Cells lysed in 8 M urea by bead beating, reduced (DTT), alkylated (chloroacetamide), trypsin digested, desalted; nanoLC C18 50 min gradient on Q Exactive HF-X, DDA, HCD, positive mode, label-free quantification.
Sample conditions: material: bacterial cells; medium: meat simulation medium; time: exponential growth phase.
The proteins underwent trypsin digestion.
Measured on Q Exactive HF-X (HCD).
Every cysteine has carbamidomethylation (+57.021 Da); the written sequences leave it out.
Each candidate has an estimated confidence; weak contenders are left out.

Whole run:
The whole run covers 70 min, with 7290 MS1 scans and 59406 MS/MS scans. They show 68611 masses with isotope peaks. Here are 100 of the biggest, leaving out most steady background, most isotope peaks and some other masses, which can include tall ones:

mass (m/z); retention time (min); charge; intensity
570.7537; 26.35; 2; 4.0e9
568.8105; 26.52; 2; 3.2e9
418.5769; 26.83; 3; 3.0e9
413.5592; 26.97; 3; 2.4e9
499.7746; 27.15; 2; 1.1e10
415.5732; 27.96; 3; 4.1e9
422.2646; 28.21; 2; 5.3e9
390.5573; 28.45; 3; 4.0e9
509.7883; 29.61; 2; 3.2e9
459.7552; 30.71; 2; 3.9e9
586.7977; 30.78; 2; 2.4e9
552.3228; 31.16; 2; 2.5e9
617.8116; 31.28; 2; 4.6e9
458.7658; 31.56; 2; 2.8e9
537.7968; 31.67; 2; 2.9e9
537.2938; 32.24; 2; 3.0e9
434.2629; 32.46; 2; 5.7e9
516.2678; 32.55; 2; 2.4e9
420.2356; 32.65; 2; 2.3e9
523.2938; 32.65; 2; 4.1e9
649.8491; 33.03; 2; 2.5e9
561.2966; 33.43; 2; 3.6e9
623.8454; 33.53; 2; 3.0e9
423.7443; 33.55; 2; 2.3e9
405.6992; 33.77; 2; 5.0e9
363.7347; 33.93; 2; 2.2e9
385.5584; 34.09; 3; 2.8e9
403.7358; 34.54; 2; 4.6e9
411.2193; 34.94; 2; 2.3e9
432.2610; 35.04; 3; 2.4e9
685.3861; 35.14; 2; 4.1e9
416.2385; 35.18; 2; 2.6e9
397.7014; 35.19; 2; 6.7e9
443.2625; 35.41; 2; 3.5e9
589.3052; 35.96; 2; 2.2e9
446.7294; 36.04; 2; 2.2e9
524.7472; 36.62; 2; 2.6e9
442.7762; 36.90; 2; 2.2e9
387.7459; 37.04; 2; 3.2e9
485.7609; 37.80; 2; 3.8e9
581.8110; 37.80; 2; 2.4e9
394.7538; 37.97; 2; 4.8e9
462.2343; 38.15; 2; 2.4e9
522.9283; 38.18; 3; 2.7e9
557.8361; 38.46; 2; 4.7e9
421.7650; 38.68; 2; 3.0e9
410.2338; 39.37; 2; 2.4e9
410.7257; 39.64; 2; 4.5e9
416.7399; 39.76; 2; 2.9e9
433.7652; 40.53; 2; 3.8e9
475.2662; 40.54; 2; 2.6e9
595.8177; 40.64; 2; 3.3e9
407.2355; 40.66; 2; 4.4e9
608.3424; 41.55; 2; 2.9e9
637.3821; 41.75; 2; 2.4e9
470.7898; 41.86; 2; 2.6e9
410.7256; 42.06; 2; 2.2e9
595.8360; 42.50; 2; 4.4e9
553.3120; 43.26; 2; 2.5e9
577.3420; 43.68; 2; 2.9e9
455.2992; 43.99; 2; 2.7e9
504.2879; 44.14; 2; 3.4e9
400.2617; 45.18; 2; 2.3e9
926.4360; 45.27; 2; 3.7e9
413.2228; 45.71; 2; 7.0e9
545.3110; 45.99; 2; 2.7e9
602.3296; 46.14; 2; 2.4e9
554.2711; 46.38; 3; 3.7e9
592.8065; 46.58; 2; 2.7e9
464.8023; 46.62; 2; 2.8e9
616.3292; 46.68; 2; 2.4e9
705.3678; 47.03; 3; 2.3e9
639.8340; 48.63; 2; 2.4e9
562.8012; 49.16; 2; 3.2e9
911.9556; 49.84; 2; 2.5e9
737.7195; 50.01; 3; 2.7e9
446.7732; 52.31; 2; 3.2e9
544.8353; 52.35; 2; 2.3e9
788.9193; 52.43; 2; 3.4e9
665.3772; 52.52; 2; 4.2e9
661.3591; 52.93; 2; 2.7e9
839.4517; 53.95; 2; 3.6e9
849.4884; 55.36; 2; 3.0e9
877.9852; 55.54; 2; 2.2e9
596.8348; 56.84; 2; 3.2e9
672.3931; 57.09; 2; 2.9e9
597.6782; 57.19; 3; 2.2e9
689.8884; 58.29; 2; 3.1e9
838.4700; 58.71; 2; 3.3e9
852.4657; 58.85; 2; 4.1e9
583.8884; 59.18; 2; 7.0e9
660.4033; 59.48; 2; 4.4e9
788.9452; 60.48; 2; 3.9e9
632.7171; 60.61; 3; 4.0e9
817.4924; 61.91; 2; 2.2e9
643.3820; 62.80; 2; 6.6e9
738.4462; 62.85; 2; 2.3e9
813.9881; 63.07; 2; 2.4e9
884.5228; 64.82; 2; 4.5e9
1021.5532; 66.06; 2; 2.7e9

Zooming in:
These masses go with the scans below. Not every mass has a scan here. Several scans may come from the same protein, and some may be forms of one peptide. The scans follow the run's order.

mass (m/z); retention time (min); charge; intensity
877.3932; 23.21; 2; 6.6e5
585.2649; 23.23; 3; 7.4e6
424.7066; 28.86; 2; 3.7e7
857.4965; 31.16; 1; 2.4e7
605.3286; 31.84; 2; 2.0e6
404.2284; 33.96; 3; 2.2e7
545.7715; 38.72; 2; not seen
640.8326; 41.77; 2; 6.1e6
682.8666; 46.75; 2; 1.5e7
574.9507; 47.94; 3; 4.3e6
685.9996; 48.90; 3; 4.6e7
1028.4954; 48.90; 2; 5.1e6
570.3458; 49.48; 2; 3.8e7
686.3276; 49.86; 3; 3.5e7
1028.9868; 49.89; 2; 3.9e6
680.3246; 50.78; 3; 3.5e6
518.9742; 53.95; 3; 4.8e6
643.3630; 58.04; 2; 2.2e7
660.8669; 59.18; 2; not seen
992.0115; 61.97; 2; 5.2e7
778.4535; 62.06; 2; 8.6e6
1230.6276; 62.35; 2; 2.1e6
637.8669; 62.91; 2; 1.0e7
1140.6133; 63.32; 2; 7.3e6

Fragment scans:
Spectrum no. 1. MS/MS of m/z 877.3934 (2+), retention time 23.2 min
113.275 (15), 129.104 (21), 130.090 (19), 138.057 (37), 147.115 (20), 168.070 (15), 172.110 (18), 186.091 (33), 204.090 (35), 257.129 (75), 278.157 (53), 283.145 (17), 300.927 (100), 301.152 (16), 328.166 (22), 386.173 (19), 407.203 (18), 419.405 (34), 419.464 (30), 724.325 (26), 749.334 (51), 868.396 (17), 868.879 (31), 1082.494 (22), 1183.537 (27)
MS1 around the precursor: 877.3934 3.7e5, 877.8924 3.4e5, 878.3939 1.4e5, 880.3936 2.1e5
Likeliest peptide: ANAAENTDDKSTEEMK (very high, 99%)
Protein: histidine kinase (BTBSAS_10265, A0A2X0QCL4)
Identified fragments: {"129.104": "y1-H2O+", "130.090": "y1-NH3+", "147.115": "y1+", "186.091": "b2+", "257.129": "b3+", "278.157": "y2+", "328.166": "b4+", "386.173": "internal NAAE", "407.203": "y3+", "724.325": "y6+", "749.334": "y13++", "868.396": "precursor-H2O++", "868.879": "precursor-NH3++", "1082.494": "y9+", "1183.537": "y10+"}

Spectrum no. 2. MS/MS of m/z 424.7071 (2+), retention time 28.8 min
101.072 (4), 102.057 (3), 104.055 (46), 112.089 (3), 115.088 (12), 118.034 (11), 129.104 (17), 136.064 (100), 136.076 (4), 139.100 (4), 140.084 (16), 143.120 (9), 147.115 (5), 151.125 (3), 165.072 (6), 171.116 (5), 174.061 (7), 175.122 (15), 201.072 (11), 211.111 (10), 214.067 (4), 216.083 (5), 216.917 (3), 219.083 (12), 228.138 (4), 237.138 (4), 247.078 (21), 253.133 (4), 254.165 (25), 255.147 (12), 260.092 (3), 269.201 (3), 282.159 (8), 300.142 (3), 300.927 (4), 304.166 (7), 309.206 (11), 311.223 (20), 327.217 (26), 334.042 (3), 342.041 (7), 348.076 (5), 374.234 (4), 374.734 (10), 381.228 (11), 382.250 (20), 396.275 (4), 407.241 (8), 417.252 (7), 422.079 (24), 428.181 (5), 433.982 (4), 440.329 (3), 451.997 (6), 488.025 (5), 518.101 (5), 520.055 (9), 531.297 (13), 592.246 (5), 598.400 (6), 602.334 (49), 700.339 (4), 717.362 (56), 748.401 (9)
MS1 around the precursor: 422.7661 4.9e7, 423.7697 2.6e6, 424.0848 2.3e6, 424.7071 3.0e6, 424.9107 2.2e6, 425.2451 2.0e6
Likeliest peptide: MDANIER (very high, 99%)
Protein: Isopentenyl-diphosphate delta-isomerase (fni, A0A291KEN9)
Identified fragments: {"102.057": "immonium E", "104.055": "immonium M", "112.089": "immonium R-NH3", "175.122": "y1+", "219.083": "a2+", "247.078": "b2+", "304.166": "y2+", "417.252": "y3+", "531.297": "y4+", "602.334": "y5+", "700.339": "y6-NH3+", "717.362": "y6+"}

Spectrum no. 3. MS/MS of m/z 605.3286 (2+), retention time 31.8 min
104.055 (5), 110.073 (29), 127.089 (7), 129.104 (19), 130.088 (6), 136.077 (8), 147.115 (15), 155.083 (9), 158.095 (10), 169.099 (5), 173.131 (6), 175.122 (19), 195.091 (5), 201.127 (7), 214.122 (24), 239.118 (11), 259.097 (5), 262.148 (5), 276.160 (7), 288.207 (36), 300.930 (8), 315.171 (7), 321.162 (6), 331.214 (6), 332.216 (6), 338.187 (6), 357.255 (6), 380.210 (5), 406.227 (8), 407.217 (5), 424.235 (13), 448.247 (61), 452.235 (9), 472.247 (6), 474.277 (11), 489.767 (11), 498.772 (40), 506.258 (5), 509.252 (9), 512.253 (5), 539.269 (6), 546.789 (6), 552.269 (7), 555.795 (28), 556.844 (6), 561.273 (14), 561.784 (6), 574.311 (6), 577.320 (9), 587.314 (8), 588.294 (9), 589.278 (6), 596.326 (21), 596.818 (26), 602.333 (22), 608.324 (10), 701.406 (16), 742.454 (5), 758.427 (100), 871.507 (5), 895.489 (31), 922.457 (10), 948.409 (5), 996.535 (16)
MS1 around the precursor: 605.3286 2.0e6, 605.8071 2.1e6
Likeliest peptide: VNTHGVQGELR (very high, 99%)
Protein: Ribosome maturation factor RimM (rimM, A0A1D2JXD1)
Identified fragments: {"110.073": "immonium H", "158.095": "y1-NH3+", "175.122": "y1+", "195.091": "internal HG", "214.122": "b2+", "239.118": "internal TH", "288.207": "y2+", "315.171": "b3+", "424.235": "a4+", "448.247": "y8++", "452.235": "b4+", "474.277": "y4+", "489.767": "y9-H2O++", "498.772": "y9++", "509.252": "b5+", "546.789": "y10-H2O++", "555.795": "y10++", "596.326": "precursor-H2O++", "596.818": "precursor-NH3++", "602.333": "y5+", "608.324": "b6+", "701.406": "y6+", "758.427": "y7+", "895.489": "y8+", "922.457": "b9+", "996.535": "y9+"}

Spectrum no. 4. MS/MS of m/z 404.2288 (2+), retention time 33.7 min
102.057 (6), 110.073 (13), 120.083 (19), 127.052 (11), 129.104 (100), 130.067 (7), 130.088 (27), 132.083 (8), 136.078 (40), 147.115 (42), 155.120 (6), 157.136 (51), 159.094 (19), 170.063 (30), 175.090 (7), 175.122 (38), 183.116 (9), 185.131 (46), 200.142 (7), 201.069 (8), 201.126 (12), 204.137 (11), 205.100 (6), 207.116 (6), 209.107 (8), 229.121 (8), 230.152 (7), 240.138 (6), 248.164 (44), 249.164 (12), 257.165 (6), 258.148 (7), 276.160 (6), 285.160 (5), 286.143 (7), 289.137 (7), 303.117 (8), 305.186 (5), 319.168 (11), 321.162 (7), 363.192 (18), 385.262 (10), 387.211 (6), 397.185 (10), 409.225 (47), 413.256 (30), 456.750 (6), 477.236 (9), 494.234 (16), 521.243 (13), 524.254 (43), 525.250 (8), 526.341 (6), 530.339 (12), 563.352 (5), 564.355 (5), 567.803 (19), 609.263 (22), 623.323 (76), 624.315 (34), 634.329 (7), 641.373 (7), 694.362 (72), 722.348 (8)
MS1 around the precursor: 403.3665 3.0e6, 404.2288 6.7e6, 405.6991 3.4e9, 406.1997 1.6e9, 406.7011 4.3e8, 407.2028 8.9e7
Likeliest peptide: IAVDAYR (moderate, 75%); LAVDYAR (very low, 15%)
The fragments do not clearly separate these candidates.
Protein: LLM class flavin-dependent oxidoreductase (CNY62_03525, A0A1D2LN80), if the peptide is right
Identified fragments (first sequence): {"136.078": "immonium Y", "157.136": "a2+", "175.122": "y1+", "185.131": "b2+", "286.143": "internal AVD", "321.162": "y2-NH3+", "409.225": "y3+", "524.254": "y4+", "623.323": "y5+", "694.362": "y6+"}

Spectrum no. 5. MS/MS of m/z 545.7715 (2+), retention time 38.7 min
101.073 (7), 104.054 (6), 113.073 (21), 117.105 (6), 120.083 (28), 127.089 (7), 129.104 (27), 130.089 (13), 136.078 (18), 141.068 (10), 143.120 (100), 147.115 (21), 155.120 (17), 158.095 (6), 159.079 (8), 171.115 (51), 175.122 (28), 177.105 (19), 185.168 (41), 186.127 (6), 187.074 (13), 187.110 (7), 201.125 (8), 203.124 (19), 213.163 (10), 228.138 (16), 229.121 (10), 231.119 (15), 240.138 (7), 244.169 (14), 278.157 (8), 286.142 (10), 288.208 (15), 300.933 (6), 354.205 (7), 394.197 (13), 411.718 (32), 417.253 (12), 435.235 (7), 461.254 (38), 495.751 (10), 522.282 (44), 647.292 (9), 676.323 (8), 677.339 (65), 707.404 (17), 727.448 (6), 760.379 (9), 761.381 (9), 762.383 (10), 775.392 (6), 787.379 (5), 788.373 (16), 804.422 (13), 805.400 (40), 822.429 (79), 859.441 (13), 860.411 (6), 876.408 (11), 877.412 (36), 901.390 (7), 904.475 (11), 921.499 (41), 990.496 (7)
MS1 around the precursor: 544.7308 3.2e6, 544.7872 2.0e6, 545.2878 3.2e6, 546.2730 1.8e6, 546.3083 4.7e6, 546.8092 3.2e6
Likeliest peptide: ADVQMELER (very high, 99%)
Protein: histidine kinase (BTBSAS_10265, A0A2X0QCL4)
Identified fragments: {"101.073": "immonium Q", "104.054": "immonium M", "158.095": "y1-NH3+", "159.079": "a2+", "175.122": "y1+", "187.074": "b2+", "286.142": "b3+", "394.197": "y6-H2O++", "417.253": "y3+", "677.339": "y5+", "787.379": "b7+", "788.373": "y6-NH3+", "805.400": "y6+", "904.475": "y7+"}

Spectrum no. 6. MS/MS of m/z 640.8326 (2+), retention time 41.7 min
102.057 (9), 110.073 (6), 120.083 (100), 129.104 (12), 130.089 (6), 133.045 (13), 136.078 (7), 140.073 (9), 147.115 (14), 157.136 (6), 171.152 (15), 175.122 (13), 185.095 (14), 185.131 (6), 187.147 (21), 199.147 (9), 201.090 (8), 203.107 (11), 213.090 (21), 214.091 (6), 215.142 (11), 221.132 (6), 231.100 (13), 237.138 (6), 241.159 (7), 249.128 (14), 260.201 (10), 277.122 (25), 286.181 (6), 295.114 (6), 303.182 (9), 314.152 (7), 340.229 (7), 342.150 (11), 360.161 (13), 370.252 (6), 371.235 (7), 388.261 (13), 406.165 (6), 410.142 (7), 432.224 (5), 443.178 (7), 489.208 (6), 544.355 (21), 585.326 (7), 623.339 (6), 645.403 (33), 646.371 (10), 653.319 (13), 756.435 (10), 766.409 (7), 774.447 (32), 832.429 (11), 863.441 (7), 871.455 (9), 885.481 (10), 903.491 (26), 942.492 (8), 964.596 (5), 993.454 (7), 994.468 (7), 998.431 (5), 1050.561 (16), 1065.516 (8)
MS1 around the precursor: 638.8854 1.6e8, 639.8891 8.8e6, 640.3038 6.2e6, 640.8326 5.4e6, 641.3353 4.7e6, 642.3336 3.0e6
Likeliest peptide: ETFEETGVQLK (very high, 99%)
Protein: NUDIX hydrolase (CNY62_00545, A0A1D2K2P5)
Identified fragments: {"102.057": "a1+", "120.083": "immonium F", "129.104": "y1-H2O+", "130.089": "y1-NH3+", "147.115": "y1+", "203.107": "a2+", "213.090": "b2-H2O+", "221.132": "internal TF-CO", "231.100": "b2+", "249.128": "internal TF", "260.201": "y2+", "277.122": "internal FE", "360.161": "b3-H2O+", "370.252": "y3-H2O+", "371.235": "y3-NH3+", "388.261": "y3+", "406.165": "internal FEE", "489.208": "b4-H2O+", "544.355": "y5+", "645.403": "y6+", "756.435": "y7-H2O+", "774.447": "y7+", "885.481": "y8-H2O+", "903.491": "y8+", "1050.561": "y9+"}

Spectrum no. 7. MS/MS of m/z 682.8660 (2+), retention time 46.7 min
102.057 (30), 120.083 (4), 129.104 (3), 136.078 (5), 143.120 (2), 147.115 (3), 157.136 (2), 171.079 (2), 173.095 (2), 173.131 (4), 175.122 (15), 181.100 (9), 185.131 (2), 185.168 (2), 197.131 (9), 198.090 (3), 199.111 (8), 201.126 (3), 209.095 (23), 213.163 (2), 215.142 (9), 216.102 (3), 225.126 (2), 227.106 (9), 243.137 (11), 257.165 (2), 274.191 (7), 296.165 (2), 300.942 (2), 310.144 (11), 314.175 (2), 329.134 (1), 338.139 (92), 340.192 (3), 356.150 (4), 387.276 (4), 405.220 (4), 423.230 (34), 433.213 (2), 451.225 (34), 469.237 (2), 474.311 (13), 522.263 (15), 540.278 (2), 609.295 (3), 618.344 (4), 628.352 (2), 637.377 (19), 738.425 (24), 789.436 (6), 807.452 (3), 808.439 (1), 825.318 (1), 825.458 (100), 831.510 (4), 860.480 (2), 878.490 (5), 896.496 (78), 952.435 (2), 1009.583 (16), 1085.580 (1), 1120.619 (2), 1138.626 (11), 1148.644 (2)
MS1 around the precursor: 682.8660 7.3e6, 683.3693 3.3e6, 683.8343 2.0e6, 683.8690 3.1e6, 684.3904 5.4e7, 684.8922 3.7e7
Likeliest peptide: EPELASTYSIVR (very high, 99%)
Protein: Isopentenyl-diphosphate delta-isomerase (fni, A0A291KEN9)
Identified fragments: {"102.057": "a1+", "136.078": "immonium Y", "157.136": "internal LA-CO", "173.131": "internal SI-CO", "175.122": "y1+", "185.131": "internal LA", "185.168": "internal IV-CO", "199.111": "a2+", "201.126": "internal SI", "209.095": "b2-H2O+", "213.163": "internal IV", "215.142": "internal EL-CO", "225.126": "internal EL-H2O", "227.106": "b2+", "243.137": "internal EL", "257.165": "y2-NH3+", "274.191": "y2+", "296.165": "internal ELA-H2O", "314.175": "internal ELA", "338.139": "b3-H2O+", "340.192": "internal PEL", "356.150": "b3+", "387.276": "y3+", "451.225": "b4-H2O+", "469.237": "b4+", "474.311": "y4+", "522.263": "b5-H2O+", "540.278": "b5+", "609.295": "b6-H2O+", "618.344": "y11++", "637.377": "y5+", "738.425": "y6+", "807.452": "y7-H2O+", "808.439": "y7-NH3+", "825.458": "y7+", "878.490": "y8-H2O+", "896.496": "y8+", "1009.583": "y9+", "1120.619": "y10-H2O+", "1138.626": "y10+"}

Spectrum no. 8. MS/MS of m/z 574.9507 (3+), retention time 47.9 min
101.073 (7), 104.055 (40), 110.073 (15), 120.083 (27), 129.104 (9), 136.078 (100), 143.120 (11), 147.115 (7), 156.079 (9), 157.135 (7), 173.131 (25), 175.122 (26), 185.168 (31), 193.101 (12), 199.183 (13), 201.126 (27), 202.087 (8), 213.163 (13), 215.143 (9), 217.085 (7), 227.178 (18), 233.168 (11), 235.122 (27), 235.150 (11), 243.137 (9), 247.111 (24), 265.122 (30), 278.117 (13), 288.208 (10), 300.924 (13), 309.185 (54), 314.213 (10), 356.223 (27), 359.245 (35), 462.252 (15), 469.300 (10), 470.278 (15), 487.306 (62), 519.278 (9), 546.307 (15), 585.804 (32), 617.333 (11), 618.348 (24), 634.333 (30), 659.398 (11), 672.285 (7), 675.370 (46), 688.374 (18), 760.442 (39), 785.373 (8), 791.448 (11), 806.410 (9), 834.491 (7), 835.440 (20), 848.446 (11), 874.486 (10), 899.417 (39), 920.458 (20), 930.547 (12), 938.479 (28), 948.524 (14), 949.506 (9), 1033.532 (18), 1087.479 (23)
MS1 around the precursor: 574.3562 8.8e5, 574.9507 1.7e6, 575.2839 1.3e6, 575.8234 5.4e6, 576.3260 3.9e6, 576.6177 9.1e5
Likeliest peptide: EYYPHLNMGMQAIR (very high, 99%)
Protein: LLM class flavin-dependent oxidoreductase (CNY62_03525, A0A1D2LN80)
Identified fragments: {"101.073": "immonium Q", "104.055": "immonium M", "110.073": "immonium H", "136.078": "immonium Y", "175.122": "y1+", "235.122": "internal PH", "265.122": "a2+", "288.208": "y2+", "359.245": "y3+", "462.252": "internal PHLN", "470.278": "y4-NH3+", "487.306": "y4+", "585.804": "y10++", "618.348": "y5+", "634.333": "y11++", "672.285": "b5-H2O+", "675.370": "y6+", "785.373": "b6-H2O+", "806.410": "y7+", "899.417": "b7-H2O+", "920.458": "y8+", "1087.479": "b9-H2O+"}
Another precursor seems to contribute: GYGITLGNSLR, 2+, precursor 575.82. Ions: b3+ 278.117, y5+ 546.307, y6+ 659.398, y7+ 760.442, y9+ 930.547

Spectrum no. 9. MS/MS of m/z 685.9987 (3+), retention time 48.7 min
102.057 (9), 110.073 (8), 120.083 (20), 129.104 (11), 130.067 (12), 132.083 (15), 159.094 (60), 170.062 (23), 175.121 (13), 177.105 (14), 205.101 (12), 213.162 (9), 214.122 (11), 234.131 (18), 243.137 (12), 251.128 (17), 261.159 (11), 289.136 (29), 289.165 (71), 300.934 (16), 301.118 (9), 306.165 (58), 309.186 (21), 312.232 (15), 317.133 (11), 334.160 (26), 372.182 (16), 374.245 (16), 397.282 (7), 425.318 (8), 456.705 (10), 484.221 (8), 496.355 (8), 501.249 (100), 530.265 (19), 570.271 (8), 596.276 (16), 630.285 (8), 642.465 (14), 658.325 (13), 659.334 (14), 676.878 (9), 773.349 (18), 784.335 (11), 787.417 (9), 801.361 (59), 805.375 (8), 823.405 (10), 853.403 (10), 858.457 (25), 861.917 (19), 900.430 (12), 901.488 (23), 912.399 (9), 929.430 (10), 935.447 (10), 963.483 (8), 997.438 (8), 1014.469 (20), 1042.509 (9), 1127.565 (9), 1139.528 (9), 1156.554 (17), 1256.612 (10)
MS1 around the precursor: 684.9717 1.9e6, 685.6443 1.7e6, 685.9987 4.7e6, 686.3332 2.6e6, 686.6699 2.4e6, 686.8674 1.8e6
Likeliest peptide: WFLSEHEINVNGEPDNR (very high, 99%)
Protein: Uncharacterized protein (CNY62_05930, A0A1D2KFJ4)
Identified fragments: {"102.057": "immonium E", "110.073": "immonium H", "120.083": "immonium F", "159.094": "immonium W", "175.121": "y1+", "214.122": "internal NV", "243.137": "internal EI", "251.128": "y4++", "289.165": "y2+", "301.118": "internal NGE", "306.165": "a2+", "334.160": "b2+", "484.221": "y4-NH3+", "501.249": "y4+", "570.271": "b9-NH3++", "630.285": "y5+", "784.335": "y7-NH3+", "801.361": "y7+", "805.375": "y14++", "853.403": "y15-NH3++", "861.917": "y15++", "900.430": "y8+", "929.430": "b7+", "935.447": "y16++", "997.438": "y9-NH3+", "1014.469": "y9+", "1042.509": "b8+", "1127.565": "y10+", "1139.528": "b9-NH3+", "1156.554": "b9+", "1256.612": "y11+"}

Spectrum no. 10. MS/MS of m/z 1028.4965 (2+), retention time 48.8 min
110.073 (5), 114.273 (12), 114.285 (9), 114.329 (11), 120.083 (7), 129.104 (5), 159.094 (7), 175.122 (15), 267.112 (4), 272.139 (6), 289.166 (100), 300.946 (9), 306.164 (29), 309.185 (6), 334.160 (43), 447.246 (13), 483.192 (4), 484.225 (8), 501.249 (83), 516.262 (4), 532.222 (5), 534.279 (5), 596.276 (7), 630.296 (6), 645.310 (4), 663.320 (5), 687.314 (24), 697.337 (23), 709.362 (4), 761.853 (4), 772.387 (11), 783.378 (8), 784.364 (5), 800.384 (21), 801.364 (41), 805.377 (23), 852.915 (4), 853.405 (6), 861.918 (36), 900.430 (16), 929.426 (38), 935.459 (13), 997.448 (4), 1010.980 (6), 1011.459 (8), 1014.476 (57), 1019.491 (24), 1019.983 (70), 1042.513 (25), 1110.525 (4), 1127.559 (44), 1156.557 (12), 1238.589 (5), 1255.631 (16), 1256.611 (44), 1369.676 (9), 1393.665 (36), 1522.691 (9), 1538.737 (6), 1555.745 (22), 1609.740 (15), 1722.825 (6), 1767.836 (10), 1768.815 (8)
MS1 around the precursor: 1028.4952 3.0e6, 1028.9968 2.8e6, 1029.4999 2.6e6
Same neutral mass as scan 9, at another charge and at about the same time. The peaks in common include scan 9's y7+, y8+, y9+, y10+, y11+, y14++, y15++ and y16++.
Likeliest peptide: WFLSEHEINVNGEPDNR (very high, 99%)
Protein: Uncharacterized protein (CNY62_05930, A0A1D2KFJ4)
Identified fragments: {"110.073": "immonium H", "120.083": "immonium F", "159.094": "immonium W", "175.122": "y1+", "267.112": "internal EH", "272.139": "y2-NH3+", "289.166": "y2+", "306.164": "a2+", "334.160": "b2+", "447.246": "b3+", "483.192": "internal SEHE", "484.225": "y4-NH3+", "501.249": "y4+", "516.262": "b4-H2O+", "534.279": "b4+", "630.296": "y5+", "645.310": "b5-H2O+", "663.320": "b5+", "687.314": "y6+", "697.337": "y12++", "761.853": "y13++", "772.387": "a6+", "800.384": "b6+", "801.364": "y7+", "805.377": "y14++", "852.915": "y15-H2O++", "853.405": "y15-NH3++", "861.918": "y15++", "900.430": "y8+", "929.426": "b7+", "935.459": "y16++", "997.448": "y9-NH3+", "1014.476": "y9+", "1019.491": "precursor-H2O++", "1019.983": "precursor-NH3++", "1042.513": "b8+", "1110.525": "y10-NH3+", "1127.559": "y10+", "1156.557": "b9+", "1255.631": "b10+", "1256.611": "y11+", "1369.676": "b11+", "1393.665": "y12+", "1555.745": "b13+", "1609.740": "y14+", "1722.825": "y15+", "1767.836": "b15+"}

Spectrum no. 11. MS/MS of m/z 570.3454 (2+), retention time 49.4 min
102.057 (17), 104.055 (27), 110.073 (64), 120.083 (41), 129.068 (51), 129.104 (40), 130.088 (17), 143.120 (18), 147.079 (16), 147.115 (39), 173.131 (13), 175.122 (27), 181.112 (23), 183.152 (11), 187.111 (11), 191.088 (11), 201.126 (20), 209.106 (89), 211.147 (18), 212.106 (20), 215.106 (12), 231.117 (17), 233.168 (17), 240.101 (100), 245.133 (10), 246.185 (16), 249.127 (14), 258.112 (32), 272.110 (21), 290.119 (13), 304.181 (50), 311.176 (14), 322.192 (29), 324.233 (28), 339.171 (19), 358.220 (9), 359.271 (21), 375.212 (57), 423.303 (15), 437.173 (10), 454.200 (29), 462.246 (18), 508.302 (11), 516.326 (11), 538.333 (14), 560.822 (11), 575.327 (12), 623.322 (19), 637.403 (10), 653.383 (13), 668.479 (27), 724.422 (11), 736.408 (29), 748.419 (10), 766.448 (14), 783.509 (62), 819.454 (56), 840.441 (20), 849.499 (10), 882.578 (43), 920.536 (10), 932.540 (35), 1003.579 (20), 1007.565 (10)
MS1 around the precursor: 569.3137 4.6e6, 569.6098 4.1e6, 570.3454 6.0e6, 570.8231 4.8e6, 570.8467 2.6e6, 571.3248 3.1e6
Likeliest peptide: EQVDVPIIVK (very high, 99%)
Protein: Isopentenyl-diphosphate delta-isomerase (fni, A0A291KEN9)
Identified fragments: {"102.057": "a1+", "129.104": "y1-H2O+", "130.088": "y1-NH3+", "147.115": "y1+", "240.101": "b2-H2O+", "246.185": "y2+", "258.112": "b2+", "324.233": "internal PII", "339.171": "b3-H2O+", "359.271": "y3+", "423.303": "internal VPII", "454.200": "b4-H2O+", "668.479": "y6+", "783.509": "y7+", "882.578": "y8+"}
Another precursor seems to contribute: HALPFLSPMK, 2+, precursor 570.82. Ions: b2+ 209.106, b3+ 322.192, y3+ 375.212, y4+ 462.246, y5+ 575.327, y7+ 819.454, y8+ 932.540, y9+ 1003.579

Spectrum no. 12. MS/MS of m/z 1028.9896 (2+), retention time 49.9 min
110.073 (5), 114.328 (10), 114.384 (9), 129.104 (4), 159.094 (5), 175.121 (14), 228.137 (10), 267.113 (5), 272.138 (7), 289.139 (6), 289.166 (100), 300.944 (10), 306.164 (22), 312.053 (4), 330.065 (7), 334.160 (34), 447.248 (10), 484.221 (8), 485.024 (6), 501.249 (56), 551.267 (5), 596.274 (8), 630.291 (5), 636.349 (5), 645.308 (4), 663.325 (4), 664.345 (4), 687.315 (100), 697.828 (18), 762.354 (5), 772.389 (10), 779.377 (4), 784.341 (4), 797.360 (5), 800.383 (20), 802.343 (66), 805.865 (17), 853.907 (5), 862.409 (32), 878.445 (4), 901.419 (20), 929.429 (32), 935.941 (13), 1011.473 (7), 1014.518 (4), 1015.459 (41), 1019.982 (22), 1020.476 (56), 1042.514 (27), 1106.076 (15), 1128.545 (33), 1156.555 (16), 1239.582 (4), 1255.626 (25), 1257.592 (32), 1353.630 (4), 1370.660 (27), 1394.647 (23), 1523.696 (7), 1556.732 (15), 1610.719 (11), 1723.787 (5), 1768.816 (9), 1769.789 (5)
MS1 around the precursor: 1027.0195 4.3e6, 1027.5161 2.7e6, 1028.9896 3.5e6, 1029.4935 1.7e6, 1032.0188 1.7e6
Relative to scan 10, this peptide measures about 0.99 Da heavier. Shared peaks include that scan's b8+, b9+, b10+, y1+, y2+, y4+, y5+ and y6+. Shifted by that mass: scan 10's b11+ to 1370.660, b13+ to 1556.732, b15+ to 1768.816, y7+ to 802.343, y8+ to 901.419.
Likeliest peptide: WFLSEHEINVN(deam)GEPDNR (very high, 99%)
Protein: Uncharacterized protein (CNY62_05930, A0A1D2KFJ4)
Identified fragments: {"110.073": "immonium H", "159.094": "immonium W", "175.121": "y1+", "228.137": "internal IN", "267.113": "internal EH", "272.138": "y2-NH3+", "289.166": "y2+", "306.164": "a2+", "334.160": "b2+", "447.248": "b3+", "484.221": "y4-NH3+", "501.249": "y4+", "630.291": "y5+", "645.308": "b5-H2O+", "663.325": "b5+", "687.315": "y6+", "697.828": "y12++", "762.354": "y13++", "772.389": "a6+", "784.341": "y7-H2O+", "797.360": "y14-NH3++", "800.383": "b6+", "802.343": "y7+", "805.865": "y14++", "862.409": "y15++", "901.419": "y8+", "929.429": "b7+", "935.941": "y16++", "1014.518": "a8+", "1015.459": "y9+", "1019.982": "precursor-H2O++", "1020.476": "precursor-NH3++", "1042.514": "b8+", "1128.545": "y10+", "1156.555": "b9+", "1239.582": "y11-H2O+", "1255.626": "b10+", "1257.592": "y11+", "1353.630": "b11-NH3+", "1370.660": "b11+", "1394.647": "y12+", "1523.696": "y13+", "1556.732": "b13+", "1610.719": "y14+", "1768.816": "b15+"}

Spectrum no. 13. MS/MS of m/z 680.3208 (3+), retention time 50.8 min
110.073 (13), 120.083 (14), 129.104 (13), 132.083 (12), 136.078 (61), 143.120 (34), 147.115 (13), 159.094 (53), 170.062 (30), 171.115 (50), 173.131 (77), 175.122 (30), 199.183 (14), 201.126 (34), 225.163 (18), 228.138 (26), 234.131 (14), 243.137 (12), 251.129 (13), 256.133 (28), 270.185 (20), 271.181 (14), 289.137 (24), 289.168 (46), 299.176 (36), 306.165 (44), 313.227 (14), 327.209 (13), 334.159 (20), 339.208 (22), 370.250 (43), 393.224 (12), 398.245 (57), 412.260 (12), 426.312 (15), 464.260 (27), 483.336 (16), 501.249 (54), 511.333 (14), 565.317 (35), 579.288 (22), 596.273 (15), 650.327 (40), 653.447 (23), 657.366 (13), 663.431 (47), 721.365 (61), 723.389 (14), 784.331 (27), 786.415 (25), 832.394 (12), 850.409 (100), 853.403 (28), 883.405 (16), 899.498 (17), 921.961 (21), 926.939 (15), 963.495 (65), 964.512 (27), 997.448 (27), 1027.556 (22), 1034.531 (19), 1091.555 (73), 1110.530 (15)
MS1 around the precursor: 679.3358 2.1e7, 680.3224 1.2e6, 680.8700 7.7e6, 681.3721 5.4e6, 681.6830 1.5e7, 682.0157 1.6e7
Against scan 9, this peptide measures about 17.03 Da lighter. Shared peaks include that scan's b2+, y1+, y2+, y4+ and y4++. Shifted by that mass, divided by the ion's charge: that scan's y7+ to 784.331, y8+ to 883.405, y9+ to 997.448, y10+ to 1110.530, y15++ to 853.403.
Likeliest peptide: WFLSEHEINVN(-nh3)GEPDNR (moderate, 70%); something unlisted (very low, 30%)
Protein: Uncharacterized protein (CNY62_05930, A0A1D2KFJ4), if the peptide is right
Identified fragments: {"110.073": "immonium H", "120.083": "immonium F", "159.094": "immonium W", "175.122": "y1+", "251.129": "y4++", "289.168": "y2+", "306.165": "a2+", "327.209": "internal INV", "334.159": "b2+", "501.249": "y4+", "784.331": "y7+", "853.403": "y15++", "883.405": "y8+", "926.939": "y16++", "997.448": "y9+", "1110.530": "y10+"}

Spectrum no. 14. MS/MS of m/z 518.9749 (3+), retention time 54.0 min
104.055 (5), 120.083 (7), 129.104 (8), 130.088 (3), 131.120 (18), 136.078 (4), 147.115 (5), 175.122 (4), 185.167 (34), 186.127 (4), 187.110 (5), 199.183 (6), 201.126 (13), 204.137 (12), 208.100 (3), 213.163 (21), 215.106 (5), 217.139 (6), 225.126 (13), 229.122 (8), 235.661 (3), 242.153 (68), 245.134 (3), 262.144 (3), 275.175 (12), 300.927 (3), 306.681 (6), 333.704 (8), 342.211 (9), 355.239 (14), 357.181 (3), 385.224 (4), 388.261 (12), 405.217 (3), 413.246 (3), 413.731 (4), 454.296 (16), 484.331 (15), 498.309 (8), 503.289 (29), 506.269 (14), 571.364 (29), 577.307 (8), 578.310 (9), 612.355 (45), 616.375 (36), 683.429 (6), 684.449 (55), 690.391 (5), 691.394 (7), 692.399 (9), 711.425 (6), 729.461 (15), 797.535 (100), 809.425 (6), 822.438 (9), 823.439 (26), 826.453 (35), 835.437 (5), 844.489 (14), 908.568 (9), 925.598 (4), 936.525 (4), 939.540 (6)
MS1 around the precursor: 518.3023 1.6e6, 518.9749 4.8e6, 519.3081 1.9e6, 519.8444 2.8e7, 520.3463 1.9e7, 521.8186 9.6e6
Likeliest peptide: LRDINVDIIDLAGK (very high, 99%)
Protein: Isopentenyl-diphosphate delta-isomerase (fni, A0A291KEN9)
Identified fragments: {"129.104": "y1-H2O+", "130.088": "y1-NH3+", "147.115": "y1+", "186.127": "y2-H2O+", "187.110": "y2-NH3+", "204.137": "y2+", "275.175": "y3+", "306.681": "b5++", "357.181": "internal DLAG", "385.224": "b3+", "388.261": "y4+", "405.217": "b7-NH3++", "413.246": "internal IDLA", "413.731": "b7++", "498.309": "b4+", "503.289": "y5+", "612.355": "b5+", "616.375": "y6+", "683.429": "a6+", "711.425": "b6+", "729.461": "y7+", "809.425": "b7-NH3+", "826.453": "b7+", "844.489": "y8+", "939.540": "b8+"}
Another precursor seems to contribute: IQILSPLVR, 2+, precursor 519.85. Ions: y1+ 175.122, b2+ 242.153, b3+ 355.239, y4+ 484.331, y5+ 571.364, y6+ 684.449, y7+ 797.535, y8+ 925.598

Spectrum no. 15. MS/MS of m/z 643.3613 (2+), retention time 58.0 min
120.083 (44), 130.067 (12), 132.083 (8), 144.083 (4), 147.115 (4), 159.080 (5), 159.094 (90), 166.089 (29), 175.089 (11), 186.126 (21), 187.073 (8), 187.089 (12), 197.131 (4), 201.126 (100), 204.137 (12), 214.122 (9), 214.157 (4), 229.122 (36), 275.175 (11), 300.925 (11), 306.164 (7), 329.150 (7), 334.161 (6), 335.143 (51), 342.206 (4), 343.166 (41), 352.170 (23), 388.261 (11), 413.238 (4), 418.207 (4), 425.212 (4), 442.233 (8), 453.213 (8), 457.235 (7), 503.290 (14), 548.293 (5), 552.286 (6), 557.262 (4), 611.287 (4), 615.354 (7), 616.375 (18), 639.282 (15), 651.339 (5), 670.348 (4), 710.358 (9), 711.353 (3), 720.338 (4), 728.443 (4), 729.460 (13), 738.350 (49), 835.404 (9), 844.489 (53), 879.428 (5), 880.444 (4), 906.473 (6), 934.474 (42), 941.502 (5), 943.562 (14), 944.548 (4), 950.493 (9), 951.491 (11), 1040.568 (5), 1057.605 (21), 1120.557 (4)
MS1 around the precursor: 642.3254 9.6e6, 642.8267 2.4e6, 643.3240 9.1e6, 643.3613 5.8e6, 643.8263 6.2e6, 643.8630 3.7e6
Against scan 14, the neutral mass is about 269.19 Da lighter. The peaks in common include scan 14's y1+, y2+, y3+, y4+, y5+, y6+, y7+ and y8+. Moved by the same mass: that scan's b4+ to 229.122 (b2+ here), b5+ to 343.166 (b3+ here), b6+ to 442.233 (b4+ here), b7+ to 557.262 (b5+ here), b8+ to 670.348 (b6+ here).
Likeliest peptide: DINVDIIDLAGK (very high, 99%)
Protein: Isopentenyl-diphosphate delta-isomerase (fni, A0A291KEN9)
Identified fragments: {"147.115": "y1+", "186.126": "y2-H2O+", "201.126": "a2+", "204.137": "y2+", "229.122": "b2+", "275.175": "y3+", "329.150": "internal NVD", "342.206": "internal DII", "343.166": "b3+", "388.261": "y4+", "425.212": "b4-NH3+", "442.233": "b4+", "457.235": "internal DIID", "503.290": "y5+", "557.262": "b5+", "616.375": "y6+", "670.348": "b6+", "729.460": "y7+", "844.489": "y8+", "943.562": "y9+", "1040.568": "y10-NH3+", "1057.605": "y10+"}

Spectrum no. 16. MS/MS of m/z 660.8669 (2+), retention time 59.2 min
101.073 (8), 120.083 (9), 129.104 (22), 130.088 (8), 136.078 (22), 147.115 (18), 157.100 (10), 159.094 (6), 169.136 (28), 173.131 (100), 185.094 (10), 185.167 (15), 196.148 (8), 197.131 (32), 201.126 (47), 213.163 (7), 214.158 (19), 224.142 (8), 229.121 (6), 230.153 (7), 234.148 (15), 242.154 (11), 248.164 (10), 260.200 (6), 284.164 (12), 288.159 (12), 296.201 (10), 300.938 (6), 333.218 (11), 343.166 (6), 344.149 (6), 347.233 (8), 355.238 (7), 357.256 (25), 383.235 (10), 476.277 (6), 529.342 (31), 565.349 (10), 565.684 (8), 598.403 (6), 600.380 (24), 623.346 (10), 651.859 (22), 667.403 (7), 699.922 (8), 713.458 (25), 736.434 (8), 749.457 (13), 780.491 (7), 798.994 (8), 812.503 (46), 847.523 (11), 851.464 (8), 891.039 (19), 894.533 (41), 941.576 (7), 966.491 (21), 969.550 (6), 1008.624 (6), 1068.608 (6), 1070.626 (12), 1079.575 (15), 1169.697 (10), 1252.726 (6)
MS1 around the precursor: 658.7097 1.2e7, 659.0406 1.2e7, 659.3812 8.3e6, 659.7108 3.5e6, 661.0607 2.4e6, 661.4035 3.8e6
Likeliest peptide: QLIDDLFEVTK (very high, 99%)
Protein: histidine kinase (BTBSAS_10265, A0A2X0QCL4)
Identified fragments: {"101.073": "a1+", "120.083": "immonium F", "129.104": "y1-H2O+", "130.088": "y1-NH3+", "147.115": "y1+", "214.158": "a2+", "224.142": "b2-H2O+", "230.153": "y2-H2O+", "242.154": "b2+", "248.164": "y2+", "344.149": "internal IDD", "347.233": "y3+", "355.238": "b3+", "476.277": "y4+", "623.346": "y5+", "651.859": "precursor-H2O++", "736.434": "y6+", "851.464": "y7+", "966.491": "y8+", "1079.575": "y9+"}
Another precursor seems to contribute: TVSPVVTKVEEVIAPVVSK, 3+, precursor 661.07. Ions: b2+ 201.126, y2+ 234.148, b3+ 288.159, y3+ 333.218, y5+ 529.342, y6+ 600.380, b8+ 812.503, y9+ 941.576, y10+ 1070.626, y11+ 1169.697

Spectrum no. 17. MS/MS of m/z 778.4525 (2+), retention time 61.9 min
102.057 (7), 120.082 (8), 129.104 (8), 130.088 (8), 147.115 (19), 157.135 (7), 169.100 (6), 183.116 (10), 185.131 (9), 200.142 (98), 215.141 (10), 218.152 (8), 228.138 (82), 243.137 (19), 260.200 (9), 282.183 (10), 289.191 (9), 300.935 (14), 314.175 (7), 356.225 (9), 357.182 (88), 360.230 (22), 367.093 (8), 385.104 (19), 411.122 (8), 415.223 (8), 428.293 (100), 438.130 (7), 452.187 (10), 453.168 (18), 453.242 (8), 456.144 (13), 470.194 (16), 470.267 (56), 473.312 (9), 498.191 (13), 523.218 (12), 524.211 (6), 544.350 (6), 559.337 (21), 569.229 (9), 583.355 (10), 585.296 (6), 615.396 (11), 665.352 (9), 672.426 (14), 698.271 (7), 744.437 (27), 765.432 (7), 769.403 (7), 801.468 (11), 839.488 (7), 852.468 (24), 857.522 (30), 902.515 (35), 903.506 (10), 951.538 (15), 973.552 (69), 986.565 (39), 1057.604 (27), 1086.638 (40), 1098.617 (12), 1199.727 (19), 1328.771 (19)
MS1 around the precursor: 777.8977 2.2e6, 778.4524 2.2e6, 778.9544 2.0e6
Likeliest peptide: NIELIATEIMPAIK (very high, 99%)
Protein: LLM class flavin-dependent oxidoreductase (CNY62_03525, A0A1D2LN80)
Identified fragments: {"102.057": "immonium E", "129.104": "y1-H2O+", "130.088": "y1-NH3+", "147.115": "y1+", "157.135": "internal IA-CO", "169.100": "internal PA", "185.131": "internal IA", "200.142": "a2+", "215.141": "internal IE-CO", "228.138": "b2+", "243.137": "internal IE", "260.200": "y2+", "282.183": "internal PAI", "356.225": "internal IEL", "357.182": "b3+", "415.223": "internal IATE", "428.293": "y4+", "453.242": "b4-NH3+", "470.267": "b4+", "559.337": "y5+", "583.355": "b5+", "672.426": "y6+", "801.468": "y7+", "902.515": "y8+", "973.552": "y9+", "1086.638": "y10+", "1199.727": "y11+", "1328.771": "y12+"}

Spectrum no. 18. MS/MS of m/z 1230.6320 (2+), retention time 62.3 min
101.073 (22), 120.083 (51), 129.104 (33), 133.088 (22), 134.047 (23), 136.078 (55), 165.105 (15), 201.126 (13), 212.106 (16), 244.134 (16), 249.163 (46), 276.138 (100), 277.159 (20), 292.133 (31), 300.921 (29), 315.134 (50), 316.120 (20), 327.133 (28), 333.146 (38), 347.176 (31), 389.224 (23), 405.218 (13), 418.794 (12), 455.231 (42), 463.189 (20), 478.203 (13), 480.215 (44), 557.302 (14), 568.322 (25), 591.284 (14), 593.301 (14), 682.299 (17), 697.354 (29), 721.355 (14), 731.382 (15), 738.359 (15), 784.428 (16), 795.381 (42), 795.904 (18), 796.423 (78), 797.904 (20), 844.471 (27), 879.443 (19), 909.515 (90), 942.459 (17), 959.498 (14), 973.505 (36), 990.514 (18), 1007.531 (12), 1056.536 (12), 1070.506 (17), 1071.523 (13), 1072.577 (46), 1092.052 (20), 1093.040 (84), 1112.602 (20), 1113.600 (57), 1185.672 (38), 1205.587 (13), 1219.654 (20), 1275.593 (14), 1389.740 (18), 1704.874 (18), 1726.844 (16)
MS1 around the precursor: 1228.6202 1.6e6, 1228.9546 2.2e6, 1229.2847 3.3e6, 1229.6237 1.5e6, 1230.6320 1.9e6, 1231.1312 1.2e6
Likeliest peptide: LYPNDKIEVIGFGEYQIFQAD selected as M+1 (very high, 99%)
Protein: Uncharacterized protein (CNY62_05930, A0A1D2KFJ4)
Identified fragments: {"101.073": "immonium Q", "120.083": "immonium F", "134.047": "y1+", "136.078": "immonium Y", "249.163": "a2+", "277.159": "b2+", "315.134": "y3-H2O+", "316.120": "y3-NH3+", "327.133": "internal PND", "333.146": "y3+", "347.176": "internal FQA", "389.224": "internal QIF", "405.218": "internal YQI", "455.231": "internal PNDK", "463.189": "y4-NH3+", "478.203": "internal GEYQ", "480.215": "y4+", "593.301": "y5+", "721.355": "y6+", "731.382": "b6+", "844.471": "b7+", "973.505": "b8+", "990.514": "b17++", "1070.506": "y9+", "1072.577": "b9+", "1092.052": "y19++", "1185.672": "b10+", "1389.740": "b12+"}

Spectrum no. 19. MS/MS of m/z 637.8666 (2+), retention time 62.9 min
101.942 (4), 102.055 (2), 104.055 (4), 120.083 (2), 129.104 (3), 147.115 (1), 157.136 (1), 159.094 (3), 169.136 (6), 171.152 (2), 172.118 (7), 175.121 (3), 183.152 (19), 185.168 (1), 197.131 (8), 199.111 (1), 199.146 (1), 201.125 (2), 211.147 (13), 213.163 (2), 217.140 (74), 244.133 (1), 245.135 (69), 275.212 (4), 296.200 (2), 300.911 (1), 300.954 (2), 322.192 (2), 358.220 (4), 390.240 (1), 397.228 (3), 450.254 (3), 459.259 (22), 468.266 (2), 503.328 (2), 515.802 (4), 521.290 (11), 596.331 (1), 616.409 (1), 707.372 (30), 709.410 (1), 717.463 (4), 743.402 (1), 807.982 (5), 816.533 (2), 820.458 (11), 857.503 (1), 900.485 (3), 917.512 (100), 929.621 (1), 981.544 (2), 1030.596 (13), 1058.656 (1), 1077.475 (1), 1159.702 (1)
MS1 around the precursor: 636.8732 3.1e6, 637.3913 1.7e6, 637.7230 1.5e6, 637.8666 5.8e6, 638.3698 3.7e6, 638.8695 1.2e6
Likeliest peptide: MIIPLWAQFR (very high, 99%)
Protein: Putative metal-dependent protease/peptidase YugP (BTBSAS_110066, A0A2X0PY45)
Identified fragments: {"104.055": "immonium M", "120.083": "immonium F", "159.094": "immonium W", "175.121": "y1+", "183.152": "internal IP-CO", "211.147": "internal IP", "217.140": "a2+", "245.135": "b2+", "322.192": "y2+", "358.220": "b3+", "397.228": "internal PLW", "450.254": "y3+", "459.259": "y7++", "468.266": "internal PLWA", "515.802": "y8++", "521.290": "y4+", "596.331": "internal PLWAQ", "707.372": "y5+", "743.402": "internal PLWAQF", "820.458": "y6+", "900.485": "y7-NH3+", "917.512": "y7+", "1030.596": "y8+"}

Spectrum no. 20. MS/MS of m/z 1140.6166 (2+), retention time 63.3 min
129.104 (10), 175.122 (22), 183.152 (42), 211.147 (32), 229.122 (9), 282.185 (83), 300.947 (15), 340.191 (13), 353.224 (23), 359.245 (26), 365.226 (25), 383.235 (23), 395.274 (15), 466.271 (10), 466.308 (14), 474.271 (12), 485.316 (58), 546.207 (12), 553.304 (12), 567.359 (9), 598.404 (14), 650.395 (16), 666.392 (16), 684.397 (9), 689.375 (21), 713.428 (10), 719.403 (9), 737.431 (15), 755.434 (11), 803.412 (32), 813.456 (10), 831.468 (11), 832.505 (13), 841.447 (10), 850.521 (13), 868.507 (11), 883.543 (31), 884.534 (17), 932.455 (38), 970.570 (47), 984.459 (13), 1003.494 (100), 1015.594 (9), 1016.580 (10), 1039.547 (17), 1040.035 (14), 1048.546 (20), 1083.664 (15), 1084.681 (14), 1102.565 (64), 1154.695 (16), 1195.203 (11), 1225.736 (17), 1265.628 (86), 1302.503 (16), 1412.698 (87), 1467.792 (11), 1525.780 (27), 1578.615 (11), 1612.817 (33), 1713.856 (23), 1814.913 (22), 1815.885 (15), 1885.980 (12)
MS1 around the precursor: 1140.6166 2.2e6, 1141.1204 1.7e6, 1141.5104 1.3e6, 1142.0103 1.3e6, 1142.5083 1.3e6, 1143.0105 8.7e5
Likeliest peptide: ALPIATTSLFYVAENSQDALR (very high, 99%)
Protein: LLM class flavin-dependent oxidoreductase (CNY62_03525, A0A1D2LN80)
Identified fragments: {"175.122": "y1+", "183.152": "internal LP-CO", "211.147": "internal LP", "282.185": "b3+", "359.245": "y3+", "383.235": "internal PIAT", "395.274": "b4+", "466.308": "b5+", "474.271": "y4+", "567.359": "b6+", "650.395": "b7-H2O+", "737.431": "b8-H2O+", "755.434": "b8+", "803.412": "y7+", "850.521": "b9-H2O+", "932.455": "y8+", "1003.494": "y9+", "1015.594": "b10+", "1039.547": "y19-H2O++", "1040.035": "y19-NH3++", "1048.546": "y19++", "1102.565": "y10+", "1265.628": "y11+", "1412.698": "y12+", "1525.780": "y13+", "1612.817": "y14+", "1713.856": "y15+", "1814.913": "y16+"}

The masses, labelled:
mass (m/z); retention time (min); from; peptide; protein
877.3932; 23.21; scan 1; ANAAENTDDKSTEEMK; histidine kinase (A0A2X0QCL4)
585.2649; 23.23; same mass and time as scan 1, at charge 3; ANAAENTDDKSTEEMK; histidine kinase (A0A2X0QCL4)
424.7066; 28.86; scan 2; MDANIER; fni
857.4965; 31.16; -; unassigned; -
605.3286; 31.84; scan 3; VNTHGVQGELR; rimM
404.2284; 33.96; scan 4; IAVDAYR (uncertain); LLM class flavin-dependent oxidoreductase (A0A1D2LN80), if the peptide is right
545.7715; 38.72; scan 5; ADVQMELER; histidine kinase (A0A2X0QCL4)
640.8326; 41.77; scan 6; ETFEETGVQLK; NUDIX hydrolase (A0A1D2K2P5)
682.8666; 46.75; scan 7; EPELASTYSIVR; fni
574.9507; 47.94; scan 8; EYYPHLNMGMQAIR; LLM class flavin-dependent oxidoreductase (A0A1D2LN80)
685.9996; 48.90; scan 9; WFLSEHEINVNGEPDNR; Uncharacterized protein (A0A1D2KFJ4)
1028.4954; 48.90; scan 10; WFLSEHEINVNGEPDNR; Uncharacterized protein (A0A1D2KFJ4)
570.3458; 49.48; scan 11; EQVDVPIIVK; fni
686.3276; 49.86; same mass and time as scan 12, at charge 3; WFLSEHEINVN(deam)GEPDNR; Uncharacterized protein (A0A1D2KFJ4)
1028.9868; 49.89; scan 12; WFLSEHEINVN(deam)GEPDNR; Uncharacterized protein (A0A1D2KFJ4)
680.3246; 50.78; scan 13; WFLSEHEINVN(-nh3)GEPDNR (uncertain); Uncharacterized protein (A0A1D2KFJ4), if the peptide is right
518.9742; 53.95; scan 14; LRDINVDIIDLAGK; fni
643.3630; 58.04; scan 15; DINVDIIDLAGK; fni
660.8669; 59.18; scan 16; QLIDDLFEVTK; histidine kinase (A0A2X0QCL4)
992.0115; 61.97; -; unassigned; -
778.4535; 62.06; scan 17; NIELIATEIMPAIK; LLM class flavin-dependent oxidoreductase (A0A1D2LN80)
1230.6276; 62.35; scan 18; LYPNDKIEVIGFGEYQIFQAD selected as M+1; Uncharacterized protein (A0A1D2KFJ4)
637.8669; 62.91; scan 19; MIIPLWAQFR; Putative metal-dependent protease/peptidase YugP (A0A2X0PY45)
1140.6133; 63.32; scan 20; ALPIATTSLFYVAENSQDALR; LLM class flavin-dependent oxidoreductase (A0A1D2LN80)

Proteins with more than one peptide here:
- Scans 1, 5 and 16: 3 peptides of histidine kinase (BTBSAS_10265, A0A2X0QCL4). These scans cover residues 94-109, 207-215 and 548-558 of its 727 residues.
- Scans 2, 7, 11, 14 and 15: 5 peptides of Isopentenyl-diphosphate delta-isomerase (fni, A0A291KEN9). These scans cover residues 3-9, 106-117, 181-190 and 204-217 of its 359 residues.
- Scans 8, 17 and 20: 3 peptides of LLM class flavin-dependent oxidoreductase (CNY62_03525, A0A1D2LN80). These scans cover residues 239-273 and 333-346 of its 351 residues. Scan 4 may belong here too.
- Scans 9, 10, 12 and 18: 2 peptides of Uncharacterized protein (CNY62_05930, A0A1D2KFJ4). These scans cover residues 31-47 and 52-72 of its 72 residues. Scan 13 may belong here too.